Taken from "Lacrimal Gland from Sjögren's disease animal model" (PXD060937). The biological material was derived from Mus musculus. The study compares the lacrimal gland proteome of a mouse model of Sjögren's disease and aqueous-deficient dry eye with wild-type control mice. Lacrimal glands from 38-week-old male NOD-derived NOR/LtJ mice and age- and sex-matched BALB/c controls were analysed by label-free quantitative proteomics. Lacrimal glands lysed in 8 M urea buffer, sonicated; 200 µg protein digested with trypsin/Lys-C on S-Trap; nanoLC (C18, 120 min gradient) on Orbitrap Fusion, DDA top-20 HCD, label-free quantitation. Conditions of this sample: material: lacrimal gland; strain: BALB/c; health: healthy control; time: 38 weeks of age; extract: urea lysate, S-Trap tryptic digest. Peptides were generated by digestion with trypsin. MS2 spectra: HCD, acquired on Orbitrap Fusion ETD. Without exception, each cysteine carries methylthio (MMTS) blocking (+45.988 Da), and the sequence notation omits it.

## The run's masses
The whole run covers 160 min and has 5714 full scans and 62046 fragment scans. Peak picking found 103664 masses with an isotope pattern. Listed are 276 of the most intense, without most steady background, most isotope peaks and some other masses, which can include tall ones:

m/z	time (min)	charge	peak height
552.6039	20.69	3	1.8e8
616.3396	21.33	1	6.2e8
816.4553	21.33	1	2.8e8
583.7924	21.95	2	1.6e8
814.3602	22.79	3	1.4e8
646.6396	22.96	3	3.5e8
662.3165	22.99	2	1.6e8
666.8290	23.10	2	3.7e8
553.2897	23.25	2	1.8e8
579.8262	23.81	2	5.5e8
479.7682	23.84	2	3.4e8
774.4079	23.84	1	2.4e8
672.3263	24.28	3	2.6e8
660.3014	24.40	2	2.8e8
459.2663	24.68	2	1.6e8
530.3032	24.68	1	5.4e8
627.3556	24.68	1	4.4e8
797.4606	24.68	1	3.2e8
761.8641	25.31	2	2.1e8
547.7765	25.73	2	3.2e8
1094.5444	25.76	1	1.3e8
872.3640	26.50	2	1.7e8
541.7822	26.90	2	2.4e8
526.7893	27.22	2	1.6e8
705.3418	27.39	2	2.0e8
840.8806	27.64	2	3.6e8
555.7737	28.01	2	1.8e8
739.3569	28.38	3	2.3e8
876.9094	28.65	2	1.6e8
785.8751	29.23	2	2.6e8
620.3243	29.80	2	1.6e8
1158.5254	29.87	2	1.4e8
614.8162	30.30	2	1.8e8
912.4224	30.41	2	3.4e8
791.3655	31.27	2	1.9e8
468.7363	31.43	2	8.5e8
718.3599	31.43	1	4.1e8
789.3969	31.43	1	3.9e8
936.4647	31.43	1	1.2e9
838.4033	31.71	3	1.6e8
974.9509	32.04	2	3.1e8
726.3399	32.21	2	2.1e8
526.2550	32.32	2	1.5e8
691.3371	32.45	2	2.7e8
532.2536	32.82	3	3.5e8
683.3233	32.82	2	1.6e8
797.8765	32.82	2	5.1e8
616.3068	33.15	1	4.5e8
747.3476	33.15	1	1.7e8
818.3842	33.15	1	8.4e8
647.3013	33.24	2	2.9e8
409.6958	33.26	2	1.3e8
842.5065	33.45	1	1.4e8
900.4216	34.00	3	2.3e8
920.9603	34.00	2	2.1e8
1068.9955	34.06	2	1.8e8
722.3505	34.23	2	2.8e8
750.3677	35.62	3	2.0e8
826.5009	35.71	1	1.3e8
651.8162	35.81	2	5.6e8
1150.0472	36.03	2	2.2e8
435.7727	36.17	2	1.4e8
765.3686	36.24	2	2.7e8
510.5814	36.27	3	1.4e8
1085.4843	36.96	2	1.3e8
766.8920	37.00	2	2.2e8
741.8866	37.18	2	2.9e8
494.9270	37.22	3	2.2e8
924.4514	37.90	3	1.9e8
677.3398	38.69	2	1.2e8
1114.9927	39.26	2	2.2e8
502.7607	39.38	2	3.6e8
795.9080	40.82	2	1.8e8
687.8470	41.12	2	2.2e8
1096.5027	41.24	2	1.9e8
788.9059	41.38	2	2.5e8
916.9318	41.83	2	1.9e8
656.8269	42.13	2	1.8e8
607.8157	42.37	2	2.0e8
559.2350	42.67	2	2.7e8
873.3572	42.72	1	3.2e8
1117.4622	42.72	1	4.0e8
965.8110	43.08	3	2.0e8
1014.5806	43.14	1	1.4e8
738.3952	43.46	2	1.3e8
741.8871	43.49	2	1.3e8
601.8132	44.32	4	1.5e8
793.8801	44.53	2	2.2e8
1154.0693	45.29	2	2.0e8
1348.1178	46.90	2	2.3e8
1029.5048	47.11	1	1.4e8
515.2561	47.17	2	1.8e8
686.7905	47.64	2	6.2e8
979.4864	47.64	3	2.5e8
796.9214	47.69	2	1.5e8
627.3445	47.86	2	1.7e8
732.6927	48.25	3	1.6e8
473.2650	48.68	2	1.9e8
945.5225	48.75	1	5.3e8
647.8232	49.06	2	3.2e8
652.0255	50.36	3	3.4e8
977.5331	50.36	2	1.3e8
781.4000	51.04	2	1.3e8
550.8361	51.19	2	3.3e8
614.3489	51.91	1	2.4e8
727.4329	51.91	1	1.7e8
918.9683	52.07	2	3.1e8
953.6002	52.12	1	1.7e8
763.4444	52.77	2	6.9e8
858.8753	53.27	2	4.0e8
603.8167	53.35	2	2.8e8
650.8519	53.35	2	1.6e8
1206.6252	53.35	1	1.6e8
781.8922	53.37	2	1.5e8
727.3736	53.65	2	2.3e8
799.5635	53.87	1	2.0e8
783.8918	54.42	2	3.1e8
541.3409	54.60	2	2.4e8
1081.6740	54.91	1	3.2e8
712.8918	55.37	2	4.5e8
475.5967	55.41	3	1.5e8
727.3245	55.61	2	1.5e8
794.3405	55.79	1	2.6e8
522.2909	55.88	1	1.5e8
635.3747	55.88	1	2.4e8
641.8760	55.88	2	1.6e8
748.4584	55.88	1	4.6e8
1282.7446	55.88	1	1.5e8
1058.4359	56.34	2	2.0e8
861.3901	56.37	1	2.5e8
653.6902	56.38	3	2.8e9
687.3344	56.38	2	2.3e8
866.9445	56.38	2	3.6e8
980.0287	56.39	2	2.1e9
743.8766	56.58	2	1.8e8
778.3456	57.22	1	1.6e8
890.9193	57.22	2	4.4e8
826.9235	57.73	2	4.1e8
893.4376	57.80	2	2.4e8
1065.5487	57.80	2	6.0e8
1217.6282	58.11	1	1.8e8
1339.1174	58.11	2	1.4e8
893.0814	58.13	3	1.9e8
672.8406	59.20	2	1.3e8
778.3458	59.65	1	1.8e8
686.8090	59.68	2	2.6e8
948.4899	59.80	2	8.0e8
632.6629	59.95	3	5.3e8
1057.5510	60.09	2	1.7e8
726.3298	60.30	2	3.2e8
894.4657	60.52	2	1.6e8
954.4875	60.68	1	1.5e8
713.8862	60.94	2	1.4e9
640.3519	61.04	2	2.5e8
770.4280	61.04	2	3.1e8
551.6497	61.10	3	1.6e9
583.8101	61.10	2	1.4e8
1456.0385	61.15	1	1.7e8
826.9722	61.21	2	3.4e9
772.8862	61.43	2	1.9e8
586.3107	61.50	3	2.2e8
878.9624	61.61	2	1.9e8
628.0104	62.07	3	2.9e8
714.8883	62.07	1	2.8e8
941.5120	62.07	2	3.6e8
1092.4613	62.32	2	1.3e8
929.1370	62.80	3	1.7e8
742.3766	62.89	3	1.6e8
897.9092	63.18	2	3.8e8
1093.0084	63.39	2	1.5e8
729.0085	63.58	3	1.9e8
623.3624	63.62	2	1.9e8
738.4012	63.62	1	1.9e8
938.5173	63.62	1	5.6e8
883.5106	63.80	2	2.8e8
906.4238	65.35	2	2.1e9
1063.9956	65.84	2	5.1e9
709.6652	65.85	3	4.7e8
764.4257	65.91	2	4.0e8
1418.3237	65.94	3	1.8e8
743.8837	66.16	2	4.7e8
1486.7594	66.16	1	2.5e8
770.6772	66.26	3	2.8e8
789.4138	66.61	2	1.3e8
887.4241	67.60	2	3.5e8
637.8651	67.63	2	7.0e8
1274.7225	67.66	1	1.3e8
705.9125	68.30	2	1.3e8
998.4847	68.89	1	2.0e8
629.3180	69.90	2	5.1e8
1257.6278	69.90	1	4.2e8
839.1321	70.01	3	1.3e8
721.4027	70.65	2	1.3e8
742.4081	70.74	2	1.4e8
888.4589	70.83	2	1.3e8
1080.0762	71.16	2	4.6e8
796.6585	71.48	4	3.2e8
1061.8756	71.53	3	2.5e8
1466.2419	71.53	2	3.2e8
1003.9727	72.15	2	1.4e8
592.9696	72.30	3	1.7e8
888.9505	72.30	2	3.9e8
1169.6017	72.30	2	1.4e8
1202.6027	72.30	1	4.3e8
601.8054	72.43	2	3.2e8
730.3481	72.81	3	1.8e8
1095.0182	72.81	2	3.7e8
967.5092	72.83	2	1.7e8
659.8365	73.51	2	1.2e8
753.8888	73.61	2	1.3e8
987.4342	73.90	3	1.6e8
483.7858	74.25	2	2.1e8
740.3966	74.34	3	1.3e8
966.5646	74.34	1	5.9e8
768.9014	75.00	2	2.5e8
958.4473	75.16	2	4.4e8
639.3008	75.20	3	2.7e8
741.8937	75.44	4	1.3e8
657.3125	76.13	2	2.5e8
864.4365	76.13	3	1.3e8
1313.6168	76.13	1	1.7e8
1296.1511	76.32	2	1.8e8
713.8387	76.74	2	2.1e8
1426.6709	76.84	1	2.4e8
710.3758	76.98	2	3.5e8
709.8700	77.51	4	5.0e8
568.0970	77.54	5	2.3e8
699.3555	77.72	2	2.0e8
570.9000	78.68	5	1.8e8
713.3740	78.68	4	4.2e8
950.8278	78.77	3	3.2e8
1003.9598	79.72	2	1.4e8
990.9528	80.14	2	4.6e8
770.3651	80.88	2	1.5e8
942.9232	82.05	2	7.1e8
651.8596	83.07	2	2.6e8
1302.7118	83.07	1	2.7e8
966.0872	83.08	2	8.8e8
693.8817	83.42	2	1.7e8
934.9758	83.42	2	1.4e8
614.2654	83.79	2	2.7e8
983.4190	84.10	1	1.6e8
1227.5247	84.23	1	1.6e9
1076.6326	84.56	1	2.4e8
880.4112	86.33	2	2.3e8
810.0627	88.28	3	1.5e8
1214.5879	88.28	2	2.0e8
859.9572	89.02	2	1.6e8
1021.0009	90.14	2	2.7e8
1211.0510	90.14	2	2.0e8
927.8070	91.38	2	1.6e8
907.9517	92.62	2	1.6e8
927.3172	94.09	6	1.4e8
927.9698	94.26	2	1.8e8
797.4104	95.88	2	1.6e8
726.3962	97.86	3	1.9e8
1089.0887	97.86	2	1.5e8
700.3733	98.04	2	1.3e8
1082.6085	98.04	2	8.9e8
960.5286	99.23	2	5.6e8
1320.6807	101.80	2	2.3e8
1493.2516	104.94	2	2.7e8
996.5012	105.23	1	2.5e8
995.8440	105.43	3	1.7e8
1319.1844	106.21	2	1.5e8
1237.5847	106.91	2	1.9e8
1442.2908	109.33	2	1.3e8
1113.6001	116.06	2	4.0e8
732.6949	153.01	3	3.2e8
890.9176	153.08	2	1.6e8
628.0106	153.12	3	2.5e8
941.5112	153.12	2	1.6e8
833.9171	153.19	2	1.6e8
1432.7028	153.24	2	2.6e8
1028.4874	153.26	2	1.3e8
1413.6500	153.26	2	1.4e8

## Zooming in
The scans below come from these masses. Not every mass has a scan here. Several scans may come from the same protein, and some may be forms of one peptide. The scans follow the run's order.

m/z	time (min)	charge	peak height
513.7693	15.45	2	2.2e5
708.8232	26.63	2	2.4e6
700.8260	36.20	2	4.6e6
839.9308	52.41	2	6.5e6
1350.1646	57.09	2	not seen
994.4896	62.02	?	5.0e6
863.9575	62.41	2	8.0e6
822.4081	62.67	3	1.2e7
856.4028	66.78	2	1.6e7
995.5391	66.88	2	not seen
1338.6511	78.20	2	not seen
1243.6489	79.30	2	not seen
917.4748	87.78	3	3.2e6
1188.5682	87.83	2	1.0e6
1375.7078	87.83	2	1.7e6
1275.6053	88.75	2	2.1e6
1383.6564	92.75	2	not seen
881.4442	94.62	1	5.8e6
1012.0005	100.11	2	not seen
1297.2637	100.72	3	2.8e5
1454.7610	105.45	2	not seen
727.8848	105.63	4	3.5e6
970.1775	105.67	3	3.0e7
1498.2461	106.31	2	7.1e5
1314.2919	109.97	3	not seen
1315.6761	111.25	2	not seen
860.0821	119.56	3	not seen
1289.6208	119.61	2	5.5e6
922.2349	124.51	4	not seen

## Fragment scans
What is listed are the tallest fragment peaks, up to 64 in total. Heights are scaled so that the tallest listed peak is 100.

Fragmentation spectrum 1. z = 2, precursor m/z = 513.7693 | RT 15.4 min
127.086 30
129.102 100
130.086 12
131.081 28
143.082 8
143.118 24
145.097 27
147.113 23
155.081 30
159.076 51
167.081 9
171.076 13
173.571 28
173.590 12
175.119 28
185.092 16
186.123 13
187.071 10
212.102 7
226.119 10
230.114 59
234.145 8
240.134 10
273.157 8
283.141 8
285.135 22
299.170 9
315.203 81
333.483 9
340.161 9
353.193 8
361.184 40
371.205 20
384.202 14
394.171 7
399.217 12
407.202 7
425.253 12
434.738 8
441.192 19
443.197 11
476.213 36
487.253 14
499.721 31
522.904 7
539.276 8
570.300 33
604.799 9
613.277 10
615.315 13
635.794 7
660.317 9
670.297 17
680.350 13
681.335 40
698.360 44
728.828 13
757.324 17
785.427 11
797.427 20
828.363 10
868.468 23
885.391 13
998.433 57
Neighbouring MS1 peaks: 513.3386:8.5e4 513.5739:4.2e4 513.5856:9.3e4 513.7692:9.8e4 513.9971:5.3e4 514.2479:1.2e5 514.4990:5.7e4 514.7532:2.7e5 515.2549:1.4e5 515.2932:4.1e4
Ions assigned:
ion	m/z
y1	147.11
y2	234.15
y3	371.21
y5	570.30
y6	698.36
y7	797.43
y7²⁺	399.22
y8	868.47
y8²⁺	434.74
b2	159.08
b3	230.11
y1-H2O	129.10
y1-NH3	130.09
y3-H2O	353.19
y6-H2O	680.35
y6-NH3	681.34
b3-H2O	212.10
a2	131.08
internal AVQ	299.17
Candidates:
1. SAAVQAQHSK (confidence 0.99)

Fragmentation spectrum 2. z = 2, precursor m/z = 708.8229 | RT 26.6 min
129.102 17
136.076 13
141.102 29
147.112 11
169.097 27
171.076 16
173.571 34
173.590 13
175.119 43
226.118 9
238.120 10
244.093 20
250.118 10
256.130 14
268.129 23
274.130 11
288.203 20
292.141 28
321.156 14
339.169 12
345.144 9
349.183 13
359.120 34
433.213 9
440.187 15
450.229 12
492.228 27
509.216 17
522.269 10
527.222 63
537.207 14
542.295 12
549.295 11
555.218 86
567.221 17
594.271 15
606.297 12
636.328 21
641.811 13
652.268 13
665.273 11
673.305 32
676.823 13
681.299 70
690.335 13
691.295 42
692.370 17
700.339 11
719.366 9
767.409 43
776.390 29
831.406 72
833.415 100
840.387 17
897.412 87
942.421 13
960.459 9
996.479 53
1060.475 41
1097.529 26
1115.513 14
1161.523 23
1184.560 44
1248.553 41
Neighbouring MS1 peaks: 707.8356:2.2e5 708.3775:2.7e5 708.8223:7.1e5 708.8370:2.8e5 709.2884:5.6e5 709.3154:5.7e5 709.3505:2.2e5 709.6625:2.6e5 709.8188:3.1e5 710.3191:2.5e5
Ions assigned:
ion	m/z
y1	175.12
y3	349.18
y4	450.23
y5	549.30
y6	636.33
y8	840.39
y9	897.41
y10	1060.48
y11	1161.52
y12	1248.55
y13²⁺	673.31
b2	169.10
b3	256.13
y4-NH3	433.21
y7-CH4SO	719.37
y8-CH4SO	776.39
y9-CH4SO	833.42
y10-CH4SO	996.48
y12-CH4SO	1184.56
b3-H2O	238.12
b4-H2O	339.17
a2	141.10
prec-CH4SO²⁺	676.82
imm(Y)	136.08
Candidates:
1. APSTYGGM(ox)SVTSSR (confidence 0.99)

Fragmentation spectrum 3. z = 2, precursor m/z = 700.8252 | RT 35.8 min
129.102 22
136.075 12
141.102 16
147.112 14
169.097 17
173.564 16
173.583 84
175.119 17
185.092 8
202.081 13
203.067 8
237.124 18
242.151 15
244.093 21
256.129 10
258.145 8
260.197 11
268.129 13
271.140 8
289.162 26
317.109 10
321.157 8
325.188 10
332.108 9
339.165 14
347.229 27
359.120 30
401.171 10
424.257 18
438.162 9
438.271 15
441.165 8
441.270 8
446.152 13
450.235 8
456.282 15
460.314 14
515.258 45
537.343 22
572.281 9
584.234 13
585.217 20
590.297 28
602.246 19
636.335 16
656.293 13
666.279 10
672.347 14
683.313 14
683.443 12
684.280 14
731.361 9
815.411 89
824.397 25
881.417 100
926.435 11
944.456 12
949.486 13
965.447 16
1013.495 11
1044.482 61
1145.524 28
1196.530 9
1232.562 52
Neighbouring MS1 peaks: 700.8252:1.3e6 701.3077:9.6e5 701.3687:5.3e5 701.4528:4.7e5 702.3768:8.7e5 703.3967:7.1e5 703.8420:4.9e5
Compared with scan 2, this peptide measures about 16.00 Da lighter. The peaks in common include scan 2's b2, b3, y1, y4 and y6. Shifted by that mass: that scan's y8 to 824.40, y9 to 881.42, y10 to 1044.48, y11 to 1145.52, y12 to 1232.56.
Ions assigned:
ion	m/z
y1	175.12
y4	450.24
y6	636.34
y8	824.40
y9	881.42
y10	1044.48
y11	1145.52
y12	1232.56
b2	169.10
b3	256.13
b4-H2O	339.17
a2	141.10
imm(Y)	136.08
Candidates:
1. APSTYGGMSVTSSR (confidence 0.99)

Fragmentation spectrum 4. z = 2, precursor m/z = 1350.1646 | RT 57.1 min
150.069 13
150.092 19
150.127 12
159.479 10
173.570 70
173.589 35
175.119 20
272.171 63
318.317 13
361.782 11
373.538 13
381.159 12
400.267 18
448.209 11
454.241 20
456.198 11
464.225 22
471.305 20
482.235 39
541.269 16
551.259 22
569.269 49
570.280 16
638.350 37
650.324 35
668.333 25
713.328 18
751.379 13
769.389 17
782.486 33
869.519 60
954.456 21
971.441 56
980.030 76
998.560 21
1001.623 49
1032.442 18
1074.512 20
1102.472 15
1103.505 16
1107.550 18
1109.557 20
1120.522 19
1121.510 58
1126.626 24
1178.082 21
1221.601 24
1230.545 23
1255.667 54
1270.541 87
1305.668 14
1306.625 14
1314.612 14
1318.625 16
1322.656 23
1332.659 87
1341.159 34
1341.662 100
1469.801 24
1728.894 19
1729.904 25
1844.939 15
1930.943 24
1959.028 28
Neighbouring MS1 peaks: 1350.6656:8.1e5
Ions assigned:
ion	m/z
y1	175.12
y2	272.17
y3	400.27
y4	471.31
y7	782.49
y8	869.52
y9	998.56
y10	1126.63
y11	1255.67
y13	1469.80
y15	1728.89
y17	1930.94
y20²⁺	1109.56
y21²⁺	1178.08
y22²⁺	1221.60
b5	482.24
b6	569.27
b7	668.33
b8	769.39
b10	971.44
b11	1102.47
b12	1230.55
b5-H2O	464.23
b6-H2O	551.26
b7-H2O	650.32
b8-H2O	751.38
a5	454.24
a6	541.27
prec-H2O²⁺	1341.16
prec-NH3²⁺	1341.66
y15+i	1729.90
Candidates:
1. SGISHSVTSDMQTIEQESPTLAKPR (confidence 0.99)

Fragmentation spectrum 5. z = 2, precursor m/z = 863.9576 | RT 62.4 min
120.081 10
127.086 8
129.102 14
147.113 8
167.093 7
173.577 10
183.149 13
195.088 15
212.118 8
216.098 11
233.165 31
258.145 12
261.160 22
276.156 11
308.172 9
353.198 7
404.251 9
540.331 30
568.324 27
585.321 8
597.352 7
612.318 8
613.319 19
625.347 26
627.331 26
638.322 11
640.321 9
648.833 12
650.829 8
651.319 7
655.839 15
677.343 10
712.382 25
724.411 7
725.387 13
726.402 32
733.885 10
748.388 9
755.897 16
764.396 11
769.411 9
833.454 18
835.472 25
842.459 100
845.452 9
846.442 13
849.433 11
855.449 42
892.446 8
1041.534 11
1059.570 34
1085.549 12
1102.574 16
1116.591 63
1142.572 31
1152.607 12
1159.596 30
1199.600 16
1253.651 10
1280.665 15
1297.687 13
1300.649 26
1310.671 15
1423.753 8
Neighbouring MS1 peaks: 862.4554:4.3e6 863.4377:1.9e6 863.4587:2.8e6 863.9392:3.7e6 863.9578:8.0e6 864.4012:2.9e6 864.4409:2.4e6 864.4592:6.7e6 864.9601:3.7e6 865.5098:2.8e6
Ions assigned:
ion	m/z
y1	147.11
y13	1253.65
y14	1310.67
y14²⁺	655.84
b6	627.33
b8	769.41
y1-H2O	129.10
Candidates:
1. KRMGPGAASGGERPNLK selected as M+1 (confidence 0.50)

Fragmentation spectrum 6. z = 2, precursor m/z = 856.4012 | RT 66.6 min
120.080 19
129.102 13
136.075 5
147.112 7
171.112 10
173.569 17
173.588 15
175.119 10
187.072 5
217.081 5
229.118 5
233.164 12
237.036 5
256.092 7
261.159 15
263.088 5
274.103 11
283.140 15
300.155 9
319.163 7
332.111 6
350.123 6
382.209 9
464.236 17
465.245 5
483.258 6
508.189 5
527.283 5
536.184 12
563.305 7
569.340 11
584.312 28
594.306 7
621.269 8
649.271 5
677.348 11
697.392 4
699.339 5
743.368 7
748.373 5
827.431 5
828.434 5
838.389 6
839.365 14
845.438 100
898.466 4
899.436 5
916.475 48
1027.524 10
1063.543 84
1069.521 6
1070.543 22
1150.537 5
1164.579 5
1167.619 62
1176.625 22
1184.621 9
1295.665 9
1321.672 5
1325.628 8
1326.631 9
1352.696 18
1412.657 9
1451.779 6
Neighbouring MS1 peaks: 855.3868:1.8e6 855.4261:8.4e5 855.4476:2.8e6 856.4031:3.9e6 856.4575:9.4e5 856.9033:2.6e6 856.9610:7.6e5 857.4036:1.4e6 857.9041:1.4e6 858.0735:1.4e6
Ions assigned:
ion	m/z
y1	147.11
y4	464.24
y5	563.31
y6	677.35
y8	845.44
y9	916.48
y10	1063.54
y11	1176.63
y12	1325.63
y13	1412.66
b2	171.11
b3	300.16
b5	536.18
b6	649.27
y1-H2O	129.10
y8-H2O	827.43
y9-H2O	898.47
a5	508.19
internal GE	187.07
internal ES	217.08
internal IF-CO	233.16
internal SC	237.04
internal GES-H2O	256.09
internal IF	261.16
internal CI	263.09
internal GES	274.10
internal PAN	283.14
internal SCI-H2O	332.11
internal SCI	350.12
internal PANV	382.21
internal PANVT	483.26
imm(F)	120.08
y12+i	1326.63
Candidates:
1. LGESCIFAPANVTSEK (confidence 0.99)

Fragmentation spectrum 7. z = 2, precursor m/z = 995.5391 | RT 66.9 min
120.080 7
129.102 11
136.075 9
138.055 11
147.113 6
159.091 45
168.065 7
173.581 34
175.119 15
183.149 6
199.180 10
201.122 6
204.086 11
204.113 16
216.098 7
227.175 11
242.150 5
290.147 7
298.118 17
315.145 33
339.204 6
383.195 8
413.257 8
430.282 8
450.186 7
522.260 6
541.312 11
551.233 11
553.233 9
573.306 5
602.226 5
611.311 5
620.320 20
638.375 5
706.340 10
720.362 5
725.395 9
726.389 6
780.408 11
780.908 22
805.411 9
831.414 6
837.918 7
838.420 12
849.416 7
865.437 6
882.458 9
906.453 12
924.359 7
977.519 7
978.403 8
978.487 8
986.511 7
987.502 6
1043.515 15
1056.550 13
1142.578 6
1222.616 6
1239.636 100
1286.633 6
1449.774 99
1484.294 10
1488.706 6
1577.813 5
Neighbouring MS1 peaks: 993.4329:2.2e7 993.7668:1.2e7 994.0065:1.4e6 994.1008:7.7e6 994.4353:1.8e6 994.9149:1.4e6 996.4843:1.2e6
Ions assigned:
ion	m/z
y1	175.12
y2	290.15
y6	706.34
y7	805.41
y8	906.45
y9	1043.52
y9²⁺	522.26
y10	1142.58
y11	1239.64
y11²⁺	620.32
y13	1449.77
y13²⁺	725.40
y14	1577.81
y15²⁺	882.46
b2	227.18
b3	413.26
b4	541.31
b5	638.38
y11-NH3	1222.62
y11-H2O²⁺	611.31
y14-H2O²⁺	780.41
y14-NH3²⁺	780.91
a2	199.18
internal TV	201.12
internal WQ	315.15
internal QPI	339.20
imm(W)	159.09
Candidates:
1. LLWQPIPVHTVSLSEDR (confidence 0.99)

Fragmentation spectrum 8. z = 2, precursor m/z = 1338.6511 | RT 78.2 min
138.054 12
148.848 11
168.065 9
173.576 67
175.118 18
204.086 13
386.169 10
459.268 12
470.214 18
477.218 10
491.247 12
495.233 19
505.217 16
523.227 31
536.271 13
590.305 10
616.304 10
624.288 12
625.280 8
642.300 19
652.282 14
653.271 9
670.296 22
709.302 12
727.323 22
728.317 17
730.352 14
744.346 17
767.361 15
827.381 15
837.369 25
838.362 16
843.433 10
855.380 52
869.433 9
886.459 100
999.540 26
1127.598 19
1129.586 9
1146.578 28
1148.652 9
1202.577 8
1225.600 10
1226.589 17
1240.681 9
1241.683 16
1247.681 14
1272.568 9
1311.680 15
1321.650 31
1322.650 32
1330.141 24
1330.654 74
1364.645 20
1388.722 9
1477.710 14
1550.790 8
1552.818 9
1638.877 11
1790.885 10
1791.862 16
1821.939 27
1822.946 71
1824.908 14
Ions assigned:
ion	m/z
y1	175.12
y4	459.27
y5	590.31
y8	886.46
y9	999.54
y10	1127.60
y11	1240.68
y13	1550.79
y16	1821.94
b3	386.17
b4	523.23
b5	670.30
b6	727.32
b7	855.38
b15	1790.89
y8-NH3	869.43
b4-H2O	505.22
b5-H2O	652.28
b5-NH3	653.27
b6-H2O	709.30
b7-H2O	837.37
b7-NH3	838.36
a4	495.23
a5	642.30
a7	827.38
prec-NH3²⁺	1330.14
internal QHFG	470.21
prec-NH3²⁺+i	1330.65
Candidates:
1. EQQHFGQPSSYFLQLPQAMGLNR (confidence 0.99)

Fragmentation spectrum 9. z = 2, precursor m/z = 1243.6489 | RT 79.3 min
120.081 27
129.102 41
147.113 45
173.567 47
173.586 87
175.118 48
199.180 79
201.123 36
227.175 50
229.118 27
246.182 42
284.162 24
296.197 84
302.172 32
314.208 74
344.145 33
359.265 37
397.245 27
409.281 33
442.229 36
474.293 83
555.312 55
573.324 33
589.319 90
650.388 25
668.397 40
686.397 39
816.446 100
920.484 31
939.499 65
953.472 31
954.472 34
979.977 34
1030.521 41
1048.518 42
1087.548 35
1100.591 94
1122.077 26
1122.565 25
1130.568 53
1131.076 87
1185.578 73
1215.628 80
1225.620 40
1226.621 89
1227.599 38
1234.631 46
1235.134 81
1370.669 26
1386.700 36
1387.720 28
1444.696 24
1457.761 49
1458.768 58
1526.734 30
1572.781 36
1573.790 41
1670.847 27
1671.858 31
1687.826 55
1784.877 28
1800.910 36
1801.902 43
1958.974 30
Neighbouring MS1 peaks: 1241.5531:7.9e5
Ions assigned:
ion	m/z
y1	147.11
y2	246.18
y3	359.27
y4	474.29
y5	589.32
y7	816.45
y10	1100.59
y11	1215.63
y13	1457.76
y14	1572.78
y15	1687.83
y16	1800.91
y18	1958.97
y18²⁺	979.98
y19²⁺	1030.52
y21²⁺	1130.57
b2	227.18
b3	314.21
b7	686.40
b13	1386.70
b16	1670.85
b17	1784.88
y1-H2O	129.10
y21-NH3²⁺	1122.08
b3-H2O	296.20
b4-H2O	409.28
b7-H2O	668.40
a2	199.18
prec-H2O²⁺	1234.63
prec-NH3²⁺	1235.13
internal IS	201.12
internal LD	229.12
internal SLT-H2O	284.16
internal SLT	302.17
internal LDD	344.15
y21²⁺+i	1131.08
y13+i	1458.77
y14+i	1573.79
b16+i	1671.86
y16+i	1801.90
Candidates:
1. LISLTSALDDNKDGNINIDDLVK (confidence 0.99)

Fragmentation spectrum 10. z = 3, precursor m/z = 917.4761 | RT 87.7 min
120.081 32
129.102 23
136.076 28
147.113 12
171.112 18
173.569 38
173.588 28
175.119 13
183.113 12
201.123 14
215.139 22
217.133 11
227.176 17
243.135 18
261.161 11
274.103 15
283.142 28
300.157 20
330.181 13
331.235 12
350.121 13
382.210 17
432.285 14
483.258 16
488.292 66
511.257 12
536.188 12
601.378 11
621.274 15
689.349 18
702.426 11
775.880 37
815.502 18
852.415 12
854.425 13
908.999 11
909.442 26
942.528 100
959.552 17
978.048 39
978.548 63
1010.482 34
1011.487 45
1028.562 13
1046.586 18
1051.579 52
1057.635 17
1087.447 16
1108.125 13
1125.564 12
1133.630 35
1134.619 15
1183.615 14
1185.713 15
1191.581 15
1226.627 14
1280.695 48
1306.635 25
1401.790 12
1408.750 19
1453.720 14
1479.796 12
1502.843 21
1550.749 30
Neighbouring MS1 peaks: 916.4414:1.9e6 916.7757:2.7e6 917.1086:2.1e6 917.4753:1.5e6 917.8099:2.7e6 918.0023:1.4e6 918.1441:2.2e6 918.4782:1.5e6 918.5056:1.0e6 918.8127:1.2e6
Relative to scan 6, this peptide measures about 1038.62 Da heavier. Recurring here: that scan's b2, b3, b5 and y1. Moved by the same mass: that scan's y4 to 1502.84 (y14 here).
Ions assigned:
ion	m/z
y1	147.11
y3	331.24
y4	432.29
y8	815.50
y10	1057.64
y11	1185.71
y13	1401.79
y14	1502.84
y18²⁺	942.53
y19²⁺	978.05
y20²⁺	1051.58
y21²⁺	1108.13
b2	171.11
b3	300.16
b5	536.19
y1-H2O	129.10
y2-NH3	201.12
internal GES	274.10
internal PAN	283.14
internal SCI	350.12
internal PANV	382.21
internal PANVT	483.26
imm(F)	120.08
y19²⁺+i	978.55
Candidates:
1. LGESCIFAPANVTSEKEIQAALTLAK (confidence 0.99)

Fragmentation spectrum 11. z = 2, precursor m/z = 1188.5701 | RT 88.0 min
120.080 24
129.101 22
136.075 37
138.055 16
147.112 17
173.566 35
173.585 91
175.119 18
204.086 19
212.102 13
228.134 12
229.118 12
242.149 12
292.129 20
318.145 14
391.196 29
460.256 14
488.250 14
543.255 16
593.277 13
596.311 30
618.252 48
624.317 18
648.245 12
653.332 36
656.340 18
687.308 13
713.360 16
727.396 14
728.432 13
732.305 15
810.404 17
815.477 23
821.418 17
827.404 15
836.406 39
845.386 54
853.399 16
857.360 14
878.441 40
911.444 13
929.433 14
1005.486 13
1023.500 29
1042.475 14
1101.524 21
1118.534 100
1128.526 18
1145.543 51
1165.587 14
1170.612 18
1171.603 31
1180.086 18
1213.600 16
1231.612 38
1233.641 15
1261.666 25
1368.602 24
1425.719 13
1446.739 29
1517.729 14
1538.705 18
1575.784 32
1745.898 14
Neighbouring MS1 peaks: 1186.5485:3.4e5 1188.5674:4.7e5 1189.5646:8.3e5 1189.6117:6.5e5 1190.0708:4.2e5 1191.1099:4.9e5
Ions assigned:
ion	m/z
y1	147.11
y5	624.32
y7	836.41
y10	1118.53
y11	1231.61
b6	618.25
b7	732.31
b8	845.39
b11	1145.54
y1-H2O	129.10
y10-NH3	1101.52
y11-H2O	1213.60
internal YNL	391.20
imm(F)	120.08
imm(Y)	136.08
Candidates:
1. (pyro)-QTAGNYNLSNVLPNAPDMAQFK (confidence 0.90)

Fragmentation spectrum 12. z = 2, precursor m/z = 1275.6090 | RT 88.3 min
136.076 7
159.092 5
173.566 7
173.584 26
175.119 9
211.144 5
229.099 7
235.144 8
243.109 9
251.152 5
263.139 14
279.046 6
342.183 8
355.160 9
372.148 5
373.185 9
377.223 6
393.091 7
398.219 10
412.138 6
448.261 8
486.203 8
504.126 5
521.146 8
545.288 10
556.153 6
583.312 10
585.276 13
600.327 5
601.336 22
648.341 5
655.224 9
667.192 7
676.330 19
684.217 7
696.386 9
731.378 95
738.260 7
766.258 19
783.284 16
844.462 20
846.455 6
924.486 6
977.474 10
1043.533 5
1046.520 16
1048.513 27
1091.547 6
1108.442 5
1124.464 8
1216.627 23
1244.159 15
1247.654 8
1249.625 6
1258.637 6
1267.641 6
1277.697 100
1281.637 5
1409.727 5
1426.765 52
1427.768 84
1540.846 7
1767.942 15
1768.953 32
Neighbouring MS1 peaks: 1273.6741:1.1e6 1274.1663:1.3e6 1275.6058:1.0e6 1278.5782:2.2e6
Ions assigned:
ion	m/z
y3	377.22
y4	448.26
y7	731.38
y8	844.46
y10	1046.52
y12	1216.63
y14	1426.77
y17	1767.94
b2	263.14
b3	412.14
b5	655.22
b6	783.28
b9	1124.46
y14-NH3	1409.73
b6-NH3	766.26
a2	235.14
internal PML	342.18
internal PGEA	355.16
internal CEN	393.09
internal PGEAM	486.20
internal CENQ	521.15
internal YCEN	556.15
internal PIGLSD	583.31
internal PGEAMV	585.28
imm(Y)	136.08
y14+i	1427.77
y17+i	1768.95
Candidates:
1. VYCENQPMLPIGLSDIPGEAMVK (confidence 0.99)

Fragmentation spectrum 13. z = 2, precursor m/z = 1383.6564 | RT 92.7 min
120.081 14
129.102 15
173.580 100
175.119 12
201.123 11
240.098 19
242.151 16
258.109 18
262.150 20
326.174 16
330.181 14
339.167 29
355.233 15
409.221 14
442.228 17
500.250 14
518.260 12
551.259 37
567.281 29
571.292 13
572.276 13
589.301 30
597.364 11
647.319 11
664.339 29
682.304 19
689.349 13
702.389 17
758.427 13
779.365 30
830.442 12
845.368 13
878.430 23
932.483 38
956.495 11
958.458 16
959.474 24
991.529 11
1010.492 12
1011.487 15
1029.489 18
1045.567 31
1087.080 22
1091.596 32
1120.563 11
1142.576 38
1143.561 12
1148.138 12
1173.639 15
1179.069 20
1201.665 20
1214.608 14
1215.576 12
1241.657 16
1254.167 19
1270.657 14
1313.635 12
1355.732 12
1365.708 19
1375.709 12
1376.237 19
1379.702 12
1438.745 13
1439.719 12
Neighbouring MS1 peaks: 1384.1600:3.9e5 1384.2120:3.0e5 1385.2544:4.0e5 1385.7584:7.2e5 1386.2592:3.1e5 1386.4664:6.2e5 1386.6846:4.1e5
Ions assigned:
ion	m/z
y4	567.28
y5	682.30
y6	845.37
y7	958.46
y8	1029.49
y9	1142.58
y10	1241.66
y20²⁺	1179.07
b2	240.10
b3	339.17
y1-H2O	129.10
y8-H2O	1011.49
Candidates:
1. (pyro)-QQVAPMDDETGKELVLALYDYQEK (confidence 0.90)

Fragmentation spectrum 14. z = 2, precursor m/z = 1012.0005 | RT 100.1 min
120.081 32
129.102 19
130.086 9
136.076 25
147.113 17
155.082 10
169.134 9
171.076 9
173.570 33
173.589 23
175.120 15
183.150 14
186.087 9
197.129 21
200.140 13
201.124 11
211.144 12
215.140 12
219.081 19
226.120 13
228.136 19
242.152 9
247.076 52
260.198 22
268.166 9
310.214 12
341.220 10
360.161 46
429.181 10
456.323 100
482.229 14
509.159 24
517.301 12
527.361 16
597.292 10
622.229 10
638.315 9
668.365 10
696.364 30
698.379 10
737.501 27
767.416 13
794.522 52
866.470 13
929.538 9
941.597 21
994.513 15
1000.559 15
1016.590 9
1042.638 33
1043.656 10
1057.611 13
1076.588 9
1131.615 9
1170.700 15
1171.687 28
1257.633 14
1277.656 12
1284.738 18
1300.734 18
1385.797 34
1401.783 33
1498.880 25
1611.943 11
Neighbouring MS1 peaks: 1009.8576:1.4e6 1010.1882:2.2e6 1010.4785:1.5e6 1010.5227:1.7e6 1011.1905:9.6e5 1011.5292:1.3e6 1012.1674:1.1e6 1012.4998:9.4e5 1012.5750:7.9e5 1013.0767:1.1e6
Ions assigned:
ion	m/z
y1	147.11
y2	260.20
y4	456.32
y5	527.36
y7	737.50
y8	794.52
y9	941.60
y10	1042.64
y11	1171.69
y12	1300.73
y13	1401.78
b2	247.08
b3	360.16
b4	509.16
b5	622.23
y1-H2O	129.10
y1-NH3	130.09
a2	219.08
internal GP	155.08
internal PV-CO	169.13
internal PL-CO	183.15
internal PV	197.13
internal PL	211.14
internal IT	215.14
internal GPL	268.17
internal PVI	310.21
imm(F)	120.08
Candidates:
1. DMLCITEETFGPLAPVIK (confidence 0.99)
Probable co-eluting peptide: GQNLLLTNLQTIQGILER, 2+, precursor 1012.58. Ions: y1 175.12, b2 186.09, y9 1057.61, y10 1170.70, y11 1284.74, y12 1385.80, y13 1498.88

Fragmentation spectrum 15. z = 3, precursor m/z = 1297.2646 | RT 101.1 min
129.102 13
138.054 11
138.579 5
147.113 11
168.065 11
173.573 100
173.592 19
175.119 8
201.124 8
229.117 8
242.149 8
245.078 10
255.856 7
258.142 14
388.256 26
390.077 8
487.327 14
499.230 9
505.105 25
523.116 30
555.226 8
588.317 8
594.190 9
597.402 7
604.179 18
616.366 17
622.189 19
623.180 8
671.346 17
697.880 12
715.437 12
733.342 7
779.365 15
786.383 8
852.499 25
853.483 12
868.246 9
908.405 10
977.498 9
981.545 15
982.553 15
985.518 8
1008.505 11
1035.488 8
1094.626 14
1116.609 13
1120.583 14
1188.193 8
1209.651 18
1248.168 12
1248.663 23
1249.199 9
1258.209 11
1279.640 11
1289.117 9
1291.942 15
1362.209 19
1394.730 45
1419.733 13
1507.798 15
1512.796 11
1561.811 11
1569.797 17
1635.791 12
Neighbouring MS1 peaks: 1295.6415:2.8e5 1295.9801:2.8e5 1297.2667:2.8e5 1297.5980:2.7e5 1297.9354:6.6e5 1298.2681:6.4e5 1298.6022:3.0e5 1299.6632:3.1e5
Ions assigned:
ion	m/z
y1	147.11
y3	388.26
y4	487.33
y5	616.37
y6	715.44
y7	852.50
y8	981.55
y9	1094.63
y10	1209.65
y12	1394.73
y12²⁺	697.88
y13	1507.80
y17²⁺	977.50
y24²⁺	1362.21
b4	523.12
b5	622.19
b7	868.25
y1-H2O	129.10
y2-NH3	258.14
b3-H2O	390.08
b4-H2O	505.11
b5-H2O	604.18
a5	594.19
internal VT	201.12
internal DL	229.12
internal LQ	242.15
internal ED	245.08
y8+i	982.55
Candidates:
1. ECEDVMDWINDKEAIVTSEELGQDLEHVEVLQK (confidence 0.99)

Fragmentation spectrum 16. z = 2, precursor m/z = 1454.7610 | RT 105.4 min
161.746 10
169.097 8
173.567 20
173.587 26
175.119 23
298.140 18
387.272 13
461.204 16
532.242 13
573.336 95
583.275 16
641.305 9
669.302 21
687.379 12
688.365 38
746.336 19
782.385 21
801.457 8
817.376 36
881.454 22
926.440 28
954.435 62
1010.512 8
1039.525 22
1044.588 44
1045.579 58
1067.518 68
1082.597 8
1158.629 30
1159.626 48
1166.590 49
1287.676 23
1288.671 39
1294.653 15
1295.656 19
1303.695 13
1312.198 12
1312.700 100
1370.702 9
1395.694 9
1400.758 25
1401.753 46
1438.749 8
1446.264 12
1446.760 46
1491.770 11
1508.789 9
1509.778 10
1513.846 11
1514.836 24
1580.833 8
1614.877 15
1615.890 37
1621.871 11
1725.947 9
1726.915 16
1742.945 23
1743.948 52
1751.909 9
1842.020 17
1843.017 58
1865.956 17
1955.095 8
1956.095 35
Ions assigned:
ion	m/z
y1	175.12
y3	387.27
y5	573.34
y6	687.38
y9	1044.59
y10	1158.63
y11	1287.68
y12	1400.76
y13	1513.85
y14	1614.88
y15	1742.95
y16	1842.02
y17	1955.10
y23²⁺	1312.20
b6	583.28
b7	746.34
b8	817.38
b9	954.44
b10	1067.52
b11	1166.59
b12	1294.65
b13	1395.69
b14	1508.79
b15	1621.87
y23-NH3²⁺	1303.70
b14-NH3	1491.77
a9	926.44
a10	1039.53
prec-NH3²⁺	1446.26
internal PA	169.10
internal PAE	298.14
internal PAEY	461.20
internal PAEYA	532.24
internal PAEYAH	669.30
b12+i	1295.66
Candidates:
1. LGDPAEYAHLVQTIIENPFLNGEVIR (confidence 0.99)

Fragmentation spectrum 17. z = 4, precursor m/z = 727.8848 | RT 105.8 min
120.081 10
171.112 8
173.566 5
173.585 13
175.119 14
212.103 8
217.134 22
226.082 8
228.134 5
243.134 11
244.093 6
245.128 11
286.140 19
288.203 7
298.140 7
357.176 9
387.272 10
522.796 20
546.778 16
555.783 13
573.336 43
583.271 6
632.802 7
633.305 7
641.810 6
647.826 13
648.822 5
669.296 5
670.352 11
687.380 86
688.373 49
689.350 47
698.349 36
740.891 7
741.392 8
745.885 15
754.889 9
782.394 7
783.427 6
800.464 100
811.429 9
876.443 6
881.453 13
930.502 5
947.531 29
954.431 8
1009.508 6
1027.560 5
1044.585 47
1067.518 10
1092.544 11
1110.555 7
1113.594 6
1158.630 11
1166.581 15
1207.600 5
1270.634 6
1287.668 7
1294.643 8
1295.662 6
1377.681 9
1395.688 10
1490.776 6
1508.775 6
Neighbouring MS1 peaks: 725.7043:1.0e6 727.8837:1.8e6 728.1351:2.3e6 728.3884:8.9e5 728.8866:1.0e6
Same neutral mass as scan 16, in a different charge state and at about the same time. The peaks in common include scan 16's b14, y1, y3, y5, y6, y9, y10 and y11.
Ions assigned:
ion	m/z
y1	175.12
y2	288.20
y3	387.27
y5	573.34
y6	687.38
y7	800.46
y8	947.53
y9	1044.59
y9²⁺	522.80
y10	1158.63
y11	1287.67
b2	171.11
b3	286.14
b6	583.27
b9	954.43
b10	1067.52
b11	1166.58
b12	1294.64
b12²⁺	647.83
b13	1395.69
b13²⁺	698.35
b14	1508.78
b14²⁺	754.89
b15²⁺	811.43
y6-NH3	670.35
y8-NH3	930.50
y9-NH3	1027.56
y11-NH3	1270.63
b13-H2O	1377.68
b13-H2O²⁺	689.35
b14-H2O	1490.78
b14-H2O²⁺	745.89
internal NP	212.10
internal PF-CO	217.13
internal EN-H2O	226.08
internal VQ	228.13
internal IE	243.13
internal EN	244.09
internal PF	245.13
internal PAE	298.14
internal IEN	357.18
internal PAEYAH	669.30
imm(F)	120.08
Candidates:
1. LGDPAEYAHLVQTIIENPFLNGEVIR (confidence 0.99)

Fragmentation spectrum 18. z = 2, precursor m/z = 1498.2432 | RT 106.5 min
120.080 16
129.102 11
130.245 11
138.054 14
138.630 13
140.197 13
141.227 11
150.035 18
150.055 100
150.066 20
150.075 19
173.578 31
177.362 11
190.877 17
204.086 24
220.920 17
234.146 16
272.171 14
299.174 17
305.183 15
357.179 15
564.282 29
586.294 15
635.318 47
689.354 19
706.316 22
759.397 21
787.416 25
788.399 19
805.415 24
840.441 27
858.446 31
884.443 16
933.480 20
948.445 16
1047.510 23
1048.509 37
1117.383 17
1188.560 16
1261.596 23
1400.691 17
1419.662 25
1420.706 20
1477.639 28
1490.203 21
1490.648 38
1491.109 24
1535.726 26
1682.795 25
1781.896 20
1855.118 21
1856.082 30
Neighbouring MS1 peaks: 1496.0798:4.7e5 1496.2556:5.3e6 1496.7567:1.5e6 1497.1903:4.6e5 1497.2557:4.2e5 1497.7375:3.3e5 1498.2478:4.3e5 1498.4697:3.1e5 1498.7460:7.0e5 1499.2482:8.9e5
Ions assigned:
ion	m/z
y2	234.15
y3	305.18
y6	564.28
y7	635.32
y9	805.42
y10	933.48
y11	1048.51
y13	1261.60
y15	1419.66
b8	787.42
b9	858.45
y1-H2O	129.10
y9-NH3	788.40
b9-H2O	840.44
internal QAV	299.17
internal ELGG	357.18
imm(F)	120.08
Candidates:
1. VSMELGGLAPFIVFDSANVDQAVAGAMASK (confidence 0.90)

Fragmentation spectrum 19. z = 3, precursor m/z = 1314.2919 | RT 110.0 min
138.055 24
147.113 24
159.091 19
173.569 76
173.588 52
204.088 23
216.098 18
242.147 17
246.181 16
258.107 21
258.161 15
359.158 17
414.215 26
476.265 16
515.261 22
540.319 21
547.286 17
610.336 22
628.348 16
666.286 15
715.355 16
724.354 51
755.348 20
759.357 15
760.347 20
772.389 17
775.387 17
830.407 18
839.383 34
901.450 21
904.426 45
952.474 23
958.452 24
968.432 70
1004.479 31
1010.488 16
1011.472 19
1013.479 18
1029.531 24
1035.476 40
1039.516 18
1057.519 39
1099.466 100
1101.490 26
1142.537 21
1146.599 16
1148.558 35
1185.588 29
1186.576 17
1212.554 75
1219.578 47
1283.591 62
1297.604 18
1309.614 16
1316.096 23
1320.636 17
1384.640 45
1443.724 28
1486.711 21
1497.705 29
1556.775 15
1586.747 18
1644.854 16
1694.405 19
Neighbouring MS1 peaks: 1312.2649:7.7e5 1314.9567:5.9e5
Ions assigned:
ion	m/z
y1	147.11
y2	246.18
y4	476.27
y6	724.35
y7	839.38
y8	968.43
y9	1099.47
y10	1212.55
y11	1283.59
y12	1384.64
y13	1497.71
b3	414.22
b4	515.26
b5	628.35
b7	830.41
b8	958.45
b9	1057.52
b10	1185.59
b13	1556.78
y7-CH4SO	775.39
y8-CH4SO	904.43
y10-CH4SO	1148.56
y12-CH4SO	1320.64
b5-H2O	610.34
b9-H2O	1039.52
b11-NH3	1297.60
a2	258.16
a9	1029.53
internal QS	216.10
internal QE	258.11
internal TQE	359.16
imm(W)	159.09
Candidates:
1. WVQTLSDQVQEELQSSQVTQELTALMEDTM(ox)TEVK (confidence 0.99)

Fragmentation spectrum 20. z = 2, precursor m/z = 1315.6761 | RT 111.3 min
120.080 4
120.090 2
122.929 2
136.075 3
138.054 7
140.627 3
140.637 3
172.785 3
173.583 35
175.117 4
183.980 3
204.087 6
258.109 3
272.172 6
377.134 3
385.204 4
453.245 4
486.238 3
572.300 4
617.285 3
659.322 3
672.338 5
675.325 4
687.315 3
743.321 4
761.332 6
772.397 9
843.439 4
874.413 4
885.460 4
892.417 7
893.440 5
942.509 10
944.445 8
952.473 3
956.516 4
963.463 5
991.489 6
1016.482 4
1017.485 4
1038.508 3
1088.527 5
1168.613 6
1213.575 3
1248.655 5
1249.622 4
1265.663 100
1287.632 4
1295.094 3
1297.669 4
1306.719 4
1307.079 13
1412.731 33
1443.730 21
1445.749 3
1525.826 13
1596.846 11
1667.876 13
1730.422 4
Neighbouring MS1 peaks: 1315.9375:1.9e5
Ions assigned:
ion	m/z
y1	175.12
y2	272.17
y4	572.30
y6	772.40
y8	942.51
y10	1168.61
y11	1265.66
y12	1412.73
y13	1525.83
y14	1596.85
y15	1667.88
b9	963.46
y11-NH3	1248.66
b5-H2O	486.24
b6-H2O	617.29
b10-H2O	1016.48
b10-NH3	1017.49
b11-NH3	1088.53
imm(F)	120.08
Candidates:
1. TLMSAMTNLAALFPPEGISIWNPR (confidence 0.90)

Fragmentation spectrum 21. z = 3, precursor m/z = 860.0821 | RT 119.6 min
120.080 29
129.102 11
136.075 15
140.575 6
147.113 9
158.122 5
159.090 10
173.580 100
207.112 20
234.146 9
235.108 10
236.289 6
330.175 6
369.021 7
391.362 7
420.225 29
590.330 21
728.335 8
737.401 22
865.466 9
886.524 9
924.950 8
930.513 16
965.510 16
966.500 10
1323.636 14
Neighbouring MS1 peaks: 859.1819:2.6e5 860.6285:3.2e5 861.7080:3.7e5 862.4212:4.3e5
Ions assigned:
ion	m/z
y1	147.11
y2	234.15
y3	420.23
y5	590.33
y6	737.40
y8	965.51
y11	1323.64
b2	235.11
y1-H2O	129.10
a2	207.11
imm(F)	120.08
imm(W)	159.09
Candidates:
1. SFLDTLSSLSGFDDQDLFGIWSK (confidence 0.90)

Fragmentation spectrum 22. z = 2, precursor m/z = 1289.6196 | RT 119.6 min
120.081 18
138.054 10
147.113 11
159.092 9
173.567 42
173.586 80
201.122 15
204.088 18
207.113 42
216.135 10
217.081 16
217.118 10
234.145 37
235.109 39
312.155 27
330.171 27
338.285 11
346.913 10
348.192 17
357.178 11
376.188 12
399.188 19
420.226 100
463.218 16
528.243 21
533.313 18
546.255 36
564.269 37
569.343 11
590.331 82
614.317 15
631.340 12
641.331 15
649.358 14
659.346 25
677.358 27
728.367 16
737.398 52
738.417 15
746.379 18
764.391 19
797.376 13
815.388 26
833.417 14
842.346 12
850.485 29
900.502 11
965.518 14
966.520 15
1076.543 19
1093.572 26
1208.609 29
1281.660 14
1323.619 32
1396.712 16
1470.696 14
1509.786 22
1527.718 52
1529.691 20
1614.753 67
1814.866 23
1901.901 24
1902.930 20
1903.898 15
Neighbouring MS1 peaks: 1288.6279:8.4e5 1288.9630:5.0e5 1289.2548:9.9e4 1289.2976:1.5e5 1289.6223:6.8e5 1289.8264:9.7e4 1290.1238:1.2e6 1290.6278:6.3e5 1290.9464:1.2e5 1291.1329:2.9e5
Same neutral mass as scan 21, at another charge and at about the same time. Recurring here: that scan's b2, y1, y2, y3, y5, y6, y8 and y11.
Ions assigned:
ion	m/z
y1	147.11
y2	234.15
y3	420.23
y4	533.31
y5	590.33
y6	737.40
y7	850.49
y8	965.52
y9	1093.57
y10	1208.61
y11	1323.62
y12	1470.70
y13	1527.72
y14	1614.75
y16	1814.87
y17	1901.90
b2	235.11
b3	348.19
b4	463.22
b5	564.27
b6	677.36
b7	764.39
y2-H2O	216.14
y2-NH3	217.12
y9-NH3	1076.54
b5-H2O	546.26
b6-H2O	659.35
b7-H2O	746.38
b8-H2O	833.42
a2	207.11
a6	649.36
internal LS	201.12
internal DT	217.08
internal QDL	357.18
internal FLD	376.19
imm(F)	120.08
imm(W)	159.09
y8+i	966.52
Candidates:
1. SFLDTLSSLSGFDDQDLFGIWSK (confidence 0.99)

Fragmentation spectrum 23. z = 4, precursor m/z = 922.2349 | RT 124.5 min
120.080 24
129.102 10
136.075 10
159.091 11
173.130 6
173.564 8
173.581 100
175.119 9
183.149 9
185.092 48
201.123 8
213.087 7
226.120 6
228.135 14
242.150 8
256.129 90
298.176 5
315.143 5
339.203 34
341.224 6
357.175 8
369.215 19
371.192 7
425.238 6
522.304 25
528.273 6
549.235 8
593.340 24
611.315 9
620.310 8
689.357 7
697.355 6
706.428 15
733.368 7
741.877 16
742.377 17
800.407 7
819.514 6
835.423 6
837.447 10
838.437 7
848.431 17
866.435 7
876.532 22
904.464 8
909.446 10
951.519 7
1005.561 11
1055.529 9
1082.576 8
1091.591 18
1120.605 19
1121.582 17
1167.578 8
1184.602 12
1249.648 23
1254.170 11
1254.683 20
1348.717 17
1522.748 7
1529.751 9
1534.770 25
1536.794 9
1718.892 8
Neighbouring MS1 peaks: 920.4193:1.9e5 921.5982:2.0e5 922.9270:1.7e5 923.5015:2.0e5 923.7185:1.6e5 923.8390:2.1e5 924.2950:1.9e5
Ions assigned:
ion	m/z
y1	175.12
y4	522.30
y5	593.34
y6	706.43
y7	819.51
y8	876.53
y9	1005.56
y10	1120.61
y11	1249.65
y12	1348.72
y14	1534.77
y16	1718.89
b2	185.09
b3	256.13
b4	369.22
a3	228.14
internal SL-CO	173.13
internal SL	201.12
internal QP	226.12
internal LQ	242.15
internal PLQ	339.20
internal ALGE	371.19
imm(F)	120.08
Candidates:
1. (ac)-AAALPLQPSTTASATTTATAVALGEVEDEGLLASLFR (confidence 0.90)

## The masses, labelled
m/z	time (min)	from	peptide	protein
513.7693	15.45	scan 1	SAAVQAQHSK	Rab3gap2
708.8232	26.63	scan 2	APSTYGGM(ox)SVTSSR	Krt14 (or a close relative), a contaminant
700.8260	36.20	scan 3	APSTYGGMSVTSSR	Krt14 (or a close relative), a contaminant
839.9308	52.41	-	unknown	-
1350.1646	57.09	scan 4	SGISHSVTSDMQTIEQESPTLAKPR	Arfgap3
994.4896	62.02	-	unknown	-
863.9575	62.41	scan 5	KRMGPGAASGGERPNLK selected as M+1 (only a guess)	Rab1b, if the peptide is right
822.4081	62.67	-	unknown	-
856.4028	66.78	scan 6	LGESCIFAPANVTSEK	Hsd17b10
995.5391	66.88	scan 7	LLWQPIPVHTVSLSEDR	Acp3
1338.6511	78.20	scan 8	EQQHFGQPSSYFLQLPQAMGLNR	Kyat1
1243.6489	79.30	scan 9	LISLTSALDDNKDGNINIDDLVK	Letm1
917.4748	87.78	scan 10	LGESCIFAPANVTSEKEIQAALTLAK	Hsd17b10
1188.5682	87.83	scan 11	(pyro)-QTAGNYNLSNVLPNAPDMAQFK	Arfgap3
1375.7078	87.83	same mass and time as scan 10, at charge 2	LGESCIFAPANVTSEKEIQAALTLAK	Hsd17b10
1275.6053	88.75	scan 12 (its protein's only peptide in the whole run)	VYCENQPMLPIGLSDIPGEAMVK	Csnk2b (rests on one peptide)
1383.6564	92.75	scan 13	(pyro)-QQVAPMDDETGKELVLALYDYQEK	Sptan1
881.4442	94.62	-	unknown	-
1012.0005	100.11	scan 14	DMLCITEETFGPLAPVIK	Aldh5a1
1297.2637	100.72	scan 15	ECEDVMDWINDKEAIVTSEELGQDLEHVEVLQK	Sptan1
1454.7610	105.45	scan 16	LGDPAEYAHLVQTIIENPFLNGEVIR	Hsd17b10
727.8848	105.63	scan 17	LGDPAEYAHLVQTIIENPFLNGEVIR	Hsd17b10
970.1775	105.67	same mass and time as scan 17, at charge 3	LGDPAEYAHLVQTIIENPFLNGEVIR	Hsd17b10
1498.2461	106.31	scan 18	VSMELGGLAPFIVFDSANVDQAVAGAMASK	Aldh5a1
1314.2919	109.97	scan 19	WVQTLSDQVQEELQSSQVTQELTALMEDTM(ox)TEVK	Apoe
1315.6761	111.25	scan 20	TLMSAMTNLAALFPPEGISIWNPR	Acp3
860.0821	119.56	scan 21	SFLDTLSSLSGFDDQDLFGIWSK	Acp3
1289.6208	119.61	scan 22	SFLDTLSSLSGFDDQDLFGIWSK	Acp3
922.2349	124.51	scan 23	(ac)-AAALPLQPSTTASATTTATAVALGEVEDEGLLASLFR	Cog8

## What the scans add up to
- Scans 4 and 11: 2 peptides of ADP-ribosylation factor GTPase-activating protein 3 (Arfgap3, Q9D8S3). These scans cover residues 314-338 and 475-496 of its 523 residues.
- Scans 6, 10, 16 and 17: 3 peptides of 3-hydroxyacyl-CoA dehydrogenase type-2 (Hsd17b10, A2AFQ2). These scans cover residues 54-79 and 237-262 of its 271 residues.
- Scans 7, 20, 21 and 22: 3 peptides of Prostatic acid phosphatase (Acp3, Q8CE08). These scans cover residues 111-151 and 185-207 of its 381 residues.
- Scans 13 and 15: 2 peptides of Spectrin alpha chain, non-erythrocytic 1 (Sptan1, P16546). These scans cover residues 157-189 and 958-981 of its 2472 residues.
- Scans 14 and 18: 2 peptides of Succinate-semialdehyde dehydrogenase, mitochondrial (Aldh5a1, Q8BWF0). These scans cover residues 291-320 and 419-436 of its 523 residues.